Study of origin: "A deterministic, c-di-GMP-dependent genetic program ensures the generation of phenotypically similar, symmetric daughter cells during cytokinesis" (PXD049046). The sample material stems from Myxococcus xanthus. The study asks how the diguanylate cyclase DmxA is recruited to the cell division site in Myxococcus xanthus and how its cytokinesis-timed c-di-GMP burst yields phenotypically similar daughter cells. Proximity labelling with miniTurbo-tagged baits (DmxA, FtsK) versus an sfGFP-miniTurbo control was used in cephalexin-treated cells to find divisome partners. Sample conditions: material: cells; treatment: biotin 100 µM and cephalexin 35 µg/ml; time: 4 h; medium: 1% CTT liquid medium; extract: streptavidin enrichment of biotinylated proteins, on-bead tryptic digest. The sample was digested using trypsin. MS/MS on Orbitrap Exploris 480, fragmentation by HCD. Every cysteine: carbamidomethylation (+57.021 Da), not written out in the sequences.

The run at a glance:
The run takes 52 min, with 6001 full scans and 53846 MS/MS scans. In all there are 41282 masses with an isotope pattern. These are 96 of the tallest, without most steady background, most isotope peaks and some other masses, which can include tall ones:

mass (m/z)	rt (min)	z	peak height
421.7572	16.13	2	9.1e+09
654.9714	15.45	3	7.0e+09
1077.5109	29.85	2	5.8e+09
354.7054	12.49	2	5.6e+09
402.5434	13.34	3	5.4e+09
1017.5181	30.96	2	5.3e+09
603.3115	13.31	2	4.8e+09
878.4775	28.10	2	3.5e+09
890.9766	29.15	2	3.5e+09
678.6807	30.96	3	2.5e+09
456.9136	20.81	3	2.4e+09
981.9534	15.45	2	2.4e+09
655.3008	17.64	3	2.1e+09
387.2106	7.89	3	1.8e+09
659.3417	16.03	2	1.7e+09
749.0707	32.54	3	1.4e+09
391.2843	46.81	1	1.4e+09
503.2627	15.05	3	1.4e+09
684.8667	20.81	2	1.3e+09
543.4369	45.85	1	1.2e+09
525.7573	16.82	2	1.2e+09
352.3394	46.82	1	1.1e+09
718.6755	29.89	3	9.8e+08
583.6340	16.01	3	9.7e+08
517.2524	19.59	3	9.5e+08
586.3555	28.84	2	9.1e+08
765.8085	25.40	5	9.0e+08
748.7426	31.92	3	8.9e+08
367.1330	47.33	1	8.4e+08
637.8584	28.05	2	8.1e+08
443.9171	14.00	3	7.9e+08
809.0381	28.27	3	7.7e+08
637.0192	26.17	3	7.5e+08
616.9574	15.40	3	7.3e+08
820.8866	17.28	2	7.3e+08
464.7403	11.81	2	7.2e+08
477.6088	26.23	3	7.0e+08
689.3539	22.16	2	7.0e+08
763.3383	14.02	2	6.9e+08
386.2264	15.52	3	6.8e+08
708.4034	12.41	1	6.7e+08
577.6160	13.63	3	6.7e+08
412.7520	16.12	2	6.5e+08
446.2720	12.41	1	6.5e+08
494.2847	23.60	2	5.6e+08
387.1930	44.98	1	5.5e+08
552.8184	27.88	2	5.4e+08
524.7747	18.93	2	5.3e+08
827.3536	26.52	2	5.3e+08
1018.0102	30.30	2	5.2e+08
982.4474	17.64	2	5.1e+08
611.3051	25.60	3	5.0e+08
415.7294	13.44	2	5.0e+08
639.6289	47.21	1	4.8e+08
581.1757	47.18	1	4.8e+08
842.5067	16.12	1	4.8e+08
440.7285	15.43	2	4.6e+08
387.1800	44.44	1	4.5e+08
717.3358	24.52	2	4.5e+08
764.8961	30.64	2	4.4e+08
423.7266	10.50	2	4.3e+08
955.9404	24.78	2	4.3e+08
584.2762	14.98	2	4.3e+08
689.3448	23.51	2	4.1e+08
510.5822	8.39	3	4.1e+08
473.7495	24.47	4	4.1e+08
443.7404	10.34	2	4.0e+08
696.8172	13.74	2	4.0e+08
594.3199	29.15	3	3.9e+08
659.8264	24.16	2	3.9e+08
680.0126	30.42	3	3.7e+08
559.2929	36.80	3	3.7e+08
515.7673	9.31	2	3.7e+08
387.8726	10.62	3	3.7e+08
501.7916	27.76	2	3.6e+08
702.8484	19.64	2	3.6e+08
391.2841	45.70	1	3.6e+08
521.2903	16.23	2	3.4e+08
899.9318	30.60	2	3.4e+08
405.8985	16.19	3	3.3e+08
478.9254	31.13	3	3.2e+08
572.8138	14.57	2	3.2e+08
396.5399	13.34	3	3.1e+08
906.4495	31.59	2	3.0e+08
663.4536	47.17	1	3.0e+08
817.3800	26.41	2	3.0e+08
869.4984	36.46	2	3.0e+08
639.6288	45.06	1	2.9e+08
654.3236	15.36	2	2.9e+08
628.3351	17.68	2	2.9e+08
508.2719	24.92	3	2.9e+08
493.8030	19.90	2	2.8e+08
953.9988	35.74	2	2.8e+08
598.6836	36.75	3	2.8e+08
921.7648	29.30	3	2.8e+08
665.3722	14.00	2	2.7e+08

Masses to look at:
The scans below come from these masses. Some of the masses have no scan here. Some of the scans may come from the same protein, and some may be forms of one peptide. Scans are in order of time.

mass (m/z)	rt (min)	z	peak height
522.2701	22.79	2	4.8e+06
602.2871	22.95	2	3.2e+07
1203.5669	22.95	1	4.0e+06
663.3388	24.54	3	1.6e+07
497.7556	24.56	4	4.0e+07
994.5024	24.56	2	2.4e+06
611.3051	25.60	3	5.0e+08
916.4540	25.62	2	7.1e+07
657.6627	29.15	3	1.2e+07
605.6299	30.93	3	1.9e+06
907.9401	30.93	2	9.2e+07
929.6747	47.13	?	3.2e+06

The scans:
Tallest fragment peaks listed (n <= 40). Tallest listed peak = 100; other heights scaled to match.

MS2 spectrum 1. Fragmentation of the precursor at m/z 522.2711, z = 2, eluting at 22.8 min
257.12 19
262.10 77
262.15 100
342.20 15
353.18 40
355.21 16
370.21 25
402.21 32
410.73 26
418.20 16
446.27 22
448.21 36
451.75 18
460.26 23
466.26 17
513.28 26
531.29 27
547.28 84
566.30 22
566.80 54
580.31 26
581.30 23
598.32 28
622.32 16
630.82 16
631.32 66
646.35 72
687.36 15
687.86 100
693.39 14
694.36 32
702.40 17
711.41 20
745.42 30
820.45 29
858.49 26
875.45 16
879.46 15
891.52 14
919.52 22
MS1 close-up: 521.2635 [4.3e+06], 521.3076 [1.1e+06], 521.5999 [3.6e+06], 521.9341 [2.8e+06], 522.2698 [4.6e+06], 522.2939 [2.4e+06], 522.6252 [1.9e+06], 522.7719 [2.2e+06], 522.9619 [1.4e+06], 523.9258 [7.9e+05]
Assignment: QQLIDLADQ (prob. 0.99)
Assigned peaks: b2 = 257.12, y2 = 262.10, int. LID = 342.20, b3-NH3 = 353.18, b3 = 370.21, b5-H2O = 580.31, b5-NH3 = 581.30, b5 = 598.32, b6-H2O = 693.39, b6 = 711.41, b8-H2O = 879.46

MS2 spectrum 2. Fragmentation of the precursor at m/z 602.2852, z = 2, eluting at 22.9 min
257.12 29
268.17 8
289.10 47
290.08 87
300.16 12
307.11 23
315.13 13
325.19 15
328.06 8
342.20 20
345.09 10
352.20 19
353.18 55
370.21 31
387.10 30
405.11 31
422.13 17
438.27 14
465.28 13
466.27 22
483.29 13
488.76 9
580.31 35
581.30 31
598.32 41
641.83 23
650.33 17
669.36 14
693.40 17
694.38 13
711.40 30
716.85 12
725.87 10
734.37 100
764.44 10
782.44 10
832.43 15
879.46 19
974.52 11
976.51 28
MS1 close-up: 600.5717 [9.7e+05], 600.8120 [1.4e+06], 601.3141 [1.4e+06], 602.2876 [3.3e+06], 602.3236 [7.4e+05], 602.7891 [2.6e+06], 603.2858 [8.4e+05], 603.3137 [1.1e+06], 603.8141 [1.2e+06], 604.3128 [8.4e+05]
Against scan 1, this peptide measures about 160.03 Da heavier. Shared peaks include scan 1's b2, b3, b5 and b6. Shifted by that mass: that scan's y2 to 422.13 (y3 here).
Assignment: QQLIDLADQC (prob. 0.99)
Assigned peaks: b2 = 257.12, y2-H2O = 289.10, y2-NH3 = 290.08, int. DLA = 300.16, y2 = 307.11, int. ADQ = 315.13, int. LID = 342.20, b3-H2O = 352.20, b3-NH3 = 353.18, b3 = 370.21, y3-NH3 = 405.11, y3 = 422.13, b4-H2O = 465.28, b4-NH3 = 466.27, b4 = 483.29, b5-H2O = 580.31, b5-NH3 = 581.30, b5 = 598.32, b6-H2O = 693.40, b6-NH3 = 694.38, b6 = 711.40, b7-H2O = 764.44, b7 = 782.44, b8-H2O = 879.46

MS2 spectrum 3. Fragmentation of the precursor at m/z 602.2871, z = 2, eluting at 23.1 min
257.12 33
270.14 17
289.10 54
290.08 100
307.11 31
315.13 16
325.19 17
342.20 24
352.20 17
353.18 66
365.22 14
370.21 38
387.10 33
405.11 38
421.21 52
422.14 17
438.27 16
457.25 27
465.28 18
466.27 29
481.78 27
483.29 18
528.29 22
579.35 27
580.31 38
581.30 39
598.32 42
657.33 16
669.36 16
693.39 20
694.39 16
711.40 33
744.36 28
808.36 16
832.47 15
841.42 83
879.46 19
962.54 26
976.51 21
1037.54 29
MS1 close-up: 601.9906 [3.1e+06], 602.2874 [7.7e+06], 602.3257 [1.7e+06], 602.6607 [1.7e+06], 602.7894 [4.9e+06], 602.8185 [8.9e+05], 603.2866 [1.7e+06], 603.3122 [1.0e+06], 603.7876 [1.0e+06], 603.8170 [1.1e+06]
Same precursor as scan 2 and at about the same time. The peaks in common include that scan's b2, b3, b4, b5, b6, y2 and y3.
Assignment: QQLIDLADQC (prob. 0.99)
Assigned peaks: b2 = 257.12, y2-H2O = 289.10, y2-NH3 = 290.08, y2 = 307.11, int. ADQ = 315.13, int. LID = 342.20, b3-H2O = 352.20, b3-NH3 = 353.18, b3 = 370.21, y3-NH3 = 405.11, y3 = 422.14, b4-H2O = 465.28, b4-NH3 = 466.27, b4 = 483.29, b5-H2O = 580.31, b5-NH3 = 581.30, b5 = 598.32, b6-H2O = 693.39, b6 = 711.40, b8-H2O = 879.46

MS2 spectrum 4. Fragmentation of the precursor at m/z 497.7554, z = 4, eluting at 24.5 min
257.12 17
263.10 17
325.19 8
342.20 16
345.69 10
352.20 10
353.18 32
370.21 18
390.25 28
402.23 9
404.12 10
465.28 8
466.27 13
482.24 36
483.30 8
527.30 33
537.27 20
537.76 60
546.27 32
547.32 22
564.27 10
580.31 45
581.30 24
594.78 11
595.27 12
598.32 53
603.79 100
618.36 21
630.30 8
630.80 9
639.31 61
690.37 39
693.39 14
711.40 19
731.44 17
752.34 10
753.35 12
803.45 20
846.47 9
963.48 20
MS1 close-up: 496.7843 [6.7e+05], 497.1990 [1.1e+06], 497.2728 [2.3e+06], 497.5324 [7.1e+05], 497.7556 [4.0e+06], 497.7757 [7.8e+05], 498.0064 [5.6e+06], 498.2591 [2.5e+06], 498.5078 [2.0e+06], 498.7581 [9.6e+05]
Relative to scan 3, this peptide measures about 784.43 Da heavier. The peaks in common include scan 3's b2, b3, b4, b5 and b6.
Assignment: QQLIDLADQCLYHSKR (prob. 0.99)
Assigned peaks: b2 = 257.12, int. LID = 342.20, y5^2+ = 345.69, b3-H2O = 352.20, b3-NH3 = 353.18, b3 = 370.21, y3 = 390.25, y6^2+ = 402.23, int. DQC = 404.12, b4-H2O = 465.28, b4-NH3 = 466.27, y7^2+ = 482.24, b4 = 483.30, y4 = 527.30, y8-H2O^2+ = 537.27, y8-NH3^2+ = 537.76, y8^2+ = 546.27, b5-H2O = 580.31, y9-H2O^2+ = 594.78, y9-NH3^2+ = 595.27, b5 = 598.32, y9^2+ = 603.79, y10-H2O^2+ = 630.30, y10-NH3^2+ = 630.80, y10^2+ = 639.31, y5 = 690.37, b6-H2O = 693.39, b6 = 711.40, y6 = 803.45, y7 = 963.48

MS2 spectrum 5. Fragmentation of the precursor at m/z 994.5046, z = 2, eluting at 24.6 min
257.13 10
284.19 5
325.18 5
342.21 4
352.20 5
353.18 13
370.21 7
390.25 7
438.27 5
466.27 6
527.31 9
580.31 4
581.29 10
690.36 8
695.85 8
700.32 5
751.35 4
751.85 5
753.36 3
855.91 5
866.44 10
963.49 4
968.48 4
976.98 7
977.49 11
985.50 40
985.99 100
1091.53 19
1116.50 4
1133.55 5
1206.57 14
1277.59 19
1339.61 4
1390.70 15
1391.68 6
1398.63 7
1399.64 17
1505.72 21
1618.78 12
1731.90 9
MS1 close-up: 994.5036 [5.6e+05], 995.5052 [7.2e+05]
The same neutral mass as scan 4, in a different charge state and at about the same time. Shared peaks include that scan's b2, b3, y3, y4, y5 and y7.
Assignment: QQLIDLADQCLYHSKR (prob. 0.99)
Assigned peaks: b2 = 257.13, int. LID = 342.21, b3-H2O = 352.20, b3-NH3 = 353.18, b3 = 370.21, y3 = 390.25, b4-NH3 = 466.27, y4 = 527.31, b5-H2O = 580.31, b5-NH3 = 581.29, y5 = 690.36, y11^2+ = 695.85, y12^2+ = 753.36, y14^2+ = 866.44, y7 = 963.49, precursor-H2O^2+ = 985.50, precursor-NH3^2+ = 985.99, y8 = 1091.53, y9 = 1206.57, y10 = 1277.59, y11 = 1390.70, y12 = 1505.72, y13 = 1618.78, y14 = 1731.90

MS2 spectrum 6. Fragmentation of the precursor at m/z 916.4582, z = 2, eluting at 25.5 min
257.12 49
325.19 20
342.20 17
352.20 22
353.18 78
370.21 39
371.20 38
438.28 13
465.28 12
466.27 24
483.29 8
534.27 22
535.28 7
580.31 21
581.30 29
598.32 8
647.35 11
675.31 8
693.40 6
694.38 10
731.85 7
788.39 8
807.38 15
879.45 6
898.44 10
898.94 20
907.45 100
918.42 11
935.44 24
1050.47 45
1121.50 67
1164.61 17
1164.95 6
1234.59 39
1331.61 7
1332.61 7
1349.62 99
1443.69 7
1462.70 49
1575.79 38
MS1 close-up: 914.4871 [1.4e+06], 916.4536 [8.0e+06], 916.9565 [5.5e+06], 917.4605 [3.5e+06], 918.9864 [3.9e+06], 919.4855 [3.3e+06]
Relative to scan 4, the neutral mass is about 156.09 Da lighter. Recurring here: scan 4's b2, b3, b4 and b5. Moved by the same mass: scan 4's y4 to 371.20 (y3 here), y5 to 534.27 (y4 here), y6 to 647.35 (y5 here), y7 to 807.38 (y6 here).
Assignment: QQLIDLADQCLYHSK (prob. 0.99)
Assigned peaks: b2 = 257.12, int. LID = 342.20, b3-H2O = 352.20, b3-NH3 = 353.18, b3 = 370.21, y3 = 371.20, b4-H2O = 465.28, b4-NH3 = 466.27, b4 = 483.29, y4 = 534.27, b5-H2O = 580.31, b5-NH3 = 581.30, b5 = 598.32, y5 = 647.35, y11^2+ = 675.31, b6-H2O = 693.40, b6-NH3 = 694.38, y12^2+ = 731.85, y13^2+ = 788.39, y6 = 807.38, b8-H2O = 879.45, precursor-H2O^2+ = 907.45, y7-NH3 = 918.42, y7 = 935.44, y8 = 1050.47, y9 = 1121.50, y10 = 1234.59, y11-H2O = 1331.61, y11-H2O isotope = 1332.61, y11 = 1349.62, b12-H2O = 1443.69, y12 = 1462.70, y13 = 1575.79

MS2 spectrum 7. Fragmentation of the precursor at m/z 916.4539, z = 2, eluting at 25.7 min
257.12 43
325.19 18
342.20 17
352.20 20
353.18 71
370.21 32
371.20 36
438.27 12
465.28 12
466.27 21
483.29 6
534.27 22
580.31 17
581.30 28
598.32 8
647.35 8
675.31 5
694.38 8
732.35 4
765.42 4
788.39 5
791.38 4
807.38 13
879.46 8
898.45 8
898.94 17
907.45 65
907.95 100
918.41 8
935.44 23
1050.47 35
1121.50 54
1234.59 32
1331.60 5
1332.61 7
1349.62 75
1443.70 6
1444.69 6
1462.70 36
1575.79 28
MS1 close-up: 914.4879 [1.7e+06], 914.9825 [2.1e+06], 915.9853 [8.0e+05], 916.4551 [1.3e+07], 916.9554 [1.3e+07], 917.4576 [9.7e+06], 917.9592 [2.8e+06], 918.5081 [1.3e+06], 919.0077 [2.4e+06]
The same precursor as scan 6 and at about the same time. Recurring here: scan 6's y8, y9, y10, y11, y11^2+, y12, y13 and y13^2+.
Assignment: QQLIDLADQCLYHSK (prob. 0.99)
Assigned peaks: b2 = 257.12, int. LID = 342.20, b3-H2O = 352.20, b3-NH3 = 353.18, b3 = 370.21, y3 = 371.20, b4-H2O = 465.28, b4-NH3 = 466.27, b4 = 483.29, y4 = 534.27, b5-H2O = 580.31, b5-NH3 = 581.30, b5 = 598.32, y5 = 647.35, y11^2+ = 675.31, b6-NH3 = 694.38, b7-NH3 = 765.42, y13^2+ = 788.39, y6 = 807.38, b8-H2O = 879.46, precursor-H2O^2+ = 907.45, precursor-NH3^2+ = 907.95, y7-NH3 = 918.41, y7 = 935.44, y8 = 1050.47, y9 = 1121.50, y10 = 1234.59, y11-H2O = 1331.60, y11-H2O isotope = 1332.61, y11 = 1349.62, b12-H2O = 1443.70, b12-NH3 = 1444.69, y12 = 1462.70, y13 = 1575.79

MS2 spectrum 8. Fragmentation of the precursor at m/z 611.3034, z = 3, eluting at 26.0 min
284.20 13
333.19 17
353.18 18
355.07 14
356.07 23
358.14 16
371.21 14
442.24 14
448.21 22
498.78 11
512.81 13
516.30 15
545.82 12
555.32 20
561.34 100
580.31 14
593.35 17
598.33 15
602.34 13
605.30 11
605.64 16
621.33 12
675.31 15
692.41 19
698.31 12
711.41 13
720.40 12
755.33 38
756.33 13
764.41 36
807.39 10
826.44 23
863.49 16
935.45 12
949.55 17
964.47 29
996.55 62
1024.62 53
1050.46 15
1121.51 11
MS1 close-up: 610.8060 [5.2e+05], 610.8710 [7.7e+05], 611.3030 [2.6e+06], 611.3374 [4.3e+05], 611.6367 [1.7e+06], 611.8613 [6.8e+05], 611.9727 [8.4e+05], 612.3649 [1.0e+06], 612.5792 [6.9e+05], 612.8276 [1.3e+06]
The same neutral mass as scan 7, at another charge and at about the same time. Shared peaks include that scan's b5, y3, y6, y7, y8, y9 and y11^2+.
Assignment: QQLIDLADQCLYHSK (prob. 0.99)
Assigned peaks: b3-NH3 = 353.18, y3 = 371.21, b5-H2O = 580.31, b5 = 598.33, precursor-H2O^3+ = 605.30, precursor-NH3^3+ = 605.64, y11^2+ = 675.31, b6 = 711.41, y6 = 807.39, y7 = 935.45, y8 = 1050.46, y9 = 1121.51

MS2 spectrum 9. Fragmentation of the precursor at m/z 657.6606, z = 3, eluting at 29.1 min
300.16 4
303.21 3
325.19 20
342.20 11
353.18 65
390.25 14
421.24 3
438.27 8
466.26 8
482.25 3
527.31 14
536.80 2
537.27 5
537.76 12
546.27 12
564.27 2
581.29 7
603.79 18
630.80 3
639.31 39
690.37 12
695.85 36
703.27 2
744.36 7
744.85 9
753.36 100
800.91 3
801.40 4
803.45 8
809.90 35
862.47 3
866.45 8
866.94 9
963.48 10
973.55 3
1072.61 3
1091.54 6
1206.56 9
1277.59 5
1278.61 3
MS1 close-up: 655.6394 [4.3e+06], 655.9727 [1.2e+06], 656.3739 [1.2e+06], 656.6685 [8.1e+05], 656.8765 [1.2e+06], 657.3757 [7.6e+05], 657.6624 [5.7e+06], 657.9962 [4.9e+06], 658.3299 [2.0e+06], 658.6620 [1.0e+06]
Against scan 4, this peptide measures about 17.03 Da lighter. Shared peaks include scan 4's y4, y5, y6, y7, y7^2+, y8^2+, y9^2+ and y10^2+. Shifted by that mass: that scan's b3 to 353.18, b4 to 466.26, b5 to 581.29.
Assignment: [-17.0265]-QQLIDLADQCLYHSKR (prob. 0.99)
Assigned peaks: int. DLA = 300.16, y2 = 303.21, a3 = 325.19, int. LID = 342.20, b3 = 353.18, y3 = 390.25, a4 = 438.27, b4 = 466.26, y7^2+ = 482.25, y4 = 527.31, y8-H2O^2+ = 537.27, y8-NH3^2+ = 537.76, y8^2+ = 546.27, b5-NH3 = 564.27, b5 = 581.29, y9^2+ = 603.79, y10-NH3^2+ = 630.80, y10^2+ = 639.31, y5 = 690.37, y11^2+ = 695.85, y12-H2O^2+ = 744.36, y12-NH3^2+ = 744.85, y12^2+ = 753.36, y13-H2O^2+ = 800.91, y13-NH3^2+ = 801.40, y6 = 803.45, y13^2+ = 809.90, y14^2+ = 866.45, y14^2+ isotope = 866.94, y7 = 963.48, y8 = 1091.54, y9 = 1206.56

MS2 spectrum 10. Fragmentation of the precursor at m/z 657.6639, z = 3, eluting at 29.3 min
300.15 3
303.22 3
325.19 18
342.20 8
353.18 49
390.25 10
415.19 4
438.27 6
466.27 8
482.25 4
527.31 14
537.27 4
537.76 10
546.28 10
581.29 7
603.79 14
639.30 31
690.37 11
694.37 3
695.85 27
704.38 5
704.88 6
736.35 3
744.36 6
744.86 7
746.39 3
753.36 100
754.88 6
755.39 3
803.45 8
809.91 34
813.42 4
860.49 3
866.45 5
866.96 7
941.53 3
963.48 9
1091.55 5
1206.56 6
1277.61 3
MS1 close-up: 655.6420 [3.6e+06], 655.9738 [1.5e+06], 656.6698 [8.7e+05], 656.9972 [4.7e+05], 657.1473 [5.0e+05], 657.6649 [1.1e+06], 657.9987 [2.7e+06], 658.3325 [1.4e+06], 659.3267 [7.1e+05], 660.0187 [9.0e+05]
The same precursor as scan 9 and at about the same time. The peaks in common include that scan's y8^2+, y9, y9^2+, y10^2+, y11^2+, y12^2+, y13^2+ and y14^2+.
Assignment: [-17.0265]-QQLIDLADQCLYHSKR (prob. 0.99)
Assigned peaks: int. DLA = 300.15, y2 = 303.22, a3 = 325.19, int. LID = 342.20, b3 = 353.18, y3 = 390.25, int. DLAD = 415.19, a4 = 438.27, b4 = 466.27, y7^2+ = 482.25, y4 = 527.31, y8-H2O^2+ = 537.27, y8-NH3^2+ = 537.76, y8^2+ = 546.28, b5 = 581.29, y9^2+ = 603.79, y10^2+ = 639.30, y5 = 690.37, b6 = 694.37, y11^2+ = 695.85, y12-H2O^2+ = 744.36, y12-NH3^2+ = 744.86, y12^2+ = 753.36, y6 = 803.45, y13^2+ = 809.91, y14^2+ = 866.45, y14^2+ isotope = 866.96, y7 = 963.48, y8 = 1091.55, y9 = 1206.56, y10 = 1277.61

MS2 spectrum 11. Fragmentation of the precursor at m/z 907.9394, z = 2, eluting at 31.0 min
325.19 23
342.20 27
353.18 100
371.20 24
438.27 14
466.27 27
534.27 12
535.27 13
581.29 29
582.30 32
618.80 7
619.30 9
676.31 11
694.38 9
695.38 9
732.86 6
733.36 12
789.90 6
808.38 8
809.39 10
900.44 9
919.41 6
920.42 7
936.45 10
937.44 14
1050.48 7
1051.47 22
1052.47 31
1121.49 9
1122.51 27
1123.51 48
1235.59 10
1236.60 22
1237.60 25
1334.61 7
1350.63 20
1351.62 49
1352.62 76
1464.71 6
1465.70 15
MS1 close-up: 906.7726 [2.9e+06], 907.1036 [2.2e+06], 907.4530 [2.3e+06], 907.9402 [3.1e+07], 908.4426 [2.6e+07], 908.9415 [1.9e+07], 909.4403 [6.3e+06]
Relative to scan 8, the neutral mass is about 17.02 Da lighter. The peaks in common include scan 8's y3, y8 and y9. Shifted by that mass: that scan's b5 to 581.29, b6 to 694.38.
Assignment: [-17.0265]-QQLIDLADQCLYHSK (prob. 0.99)
Assigned peaks: a3 = 325.19, int. LID = 342.20, b3 = 353.18, y3 = 371.20, a4 = 438.27, b4 = 466.27, y4 = 534.27, b5 = 581.29, b6 = 694.38, y8 = 1050.48, y9 = 1121.49

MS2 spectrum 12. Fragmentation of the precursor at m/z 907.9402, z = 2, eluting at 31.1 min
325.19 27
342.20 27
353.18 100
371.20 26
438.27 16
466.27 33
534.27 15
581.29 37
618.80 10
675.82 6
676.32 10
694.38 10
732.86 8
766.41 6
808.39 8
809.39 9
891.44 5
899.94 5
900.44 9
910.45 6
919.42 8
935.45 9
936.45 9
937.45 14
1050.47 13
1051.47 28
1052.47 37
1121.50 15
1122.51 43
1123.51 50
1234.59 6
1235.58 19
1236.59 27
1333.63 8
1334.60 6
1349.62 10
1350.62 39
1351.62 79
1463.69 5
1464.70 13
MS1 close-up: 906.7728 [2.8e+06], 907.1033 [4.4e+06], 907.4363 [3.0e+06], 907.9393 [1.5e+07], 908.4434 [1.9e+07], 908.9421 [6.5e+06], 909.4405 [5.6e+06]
Same precursor as scan 11 and at about the same time. Shared peaks include scan 11's b3, b4, b5, b6, y3, y4, y8 and y9.
Assignment: [-17.0265]-QQLIDLADQCLYHSK (prob. 0.99)
Assigned peaks: a3 = 325.19, int. LID = 342.20, b3 = 353.18, y3 = 371.20, a4 = 438.27, b4 = 466.27, y4 = 534.27, b5 = 581.29, b6 = 694.38, y7 = 935.45, y7 isotope = 936.45, y8 = 1050.47, y9 = 1121.50, y10 = 1234.59, y11 = 1349.62

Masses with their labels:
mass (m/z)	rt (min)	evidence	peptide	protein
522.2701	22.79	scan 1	QQLIDLADQ	diguanylate cyclase (Q1D632)
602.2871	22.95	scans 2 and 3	QQLIDLADQC	diguanylate cyclase (Q1D632)
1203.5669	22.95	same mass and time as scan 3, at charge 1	QQLIDLADQC	diguanylate cyclase (Q1D632)
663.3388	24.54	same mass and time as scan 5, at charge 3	QQLIDLADQCLYHSKR	diguanylate cyclase (Q1D632)
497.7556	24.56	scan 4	QQLIDLADQCLYHSKR	diguanylate cyclase (Q1D632)
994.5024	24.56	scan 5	QQLIDLADQCLYHSKR	diguanylate cyclase (Q1D632)
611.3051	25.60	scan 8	QQLIDLADQCLYHSK	diguanylate cyclase (Q1D632)
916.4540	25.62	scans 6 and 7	QQLIDLADQCLYHSK	diguanylate cyclase (Q1D632)
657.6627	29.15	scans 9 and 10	[-17.0265]-QQLIDLADQCLYHSKR	diguanylate cyclase (Q1D632)
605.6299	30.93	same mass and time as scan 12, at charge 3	[-17.0265]-QQLIDLADQCLYHSK	diguanylate cyclase (Q1D632)
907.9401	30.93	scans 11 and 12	[-17.0265]-QQLIDLADQCLYHSK	diguanylate cyclase (Q1D632)
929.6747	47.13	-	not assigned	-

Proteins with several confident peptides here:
- Scans 1, 2, 3, 4, 5, 6, 7, 8, 9, 10, 11 and 12: 4 peptides of diguanylate cyclase (MXAN_3705, Q1D632). These scans cover residues 670-685 of its 710 residues.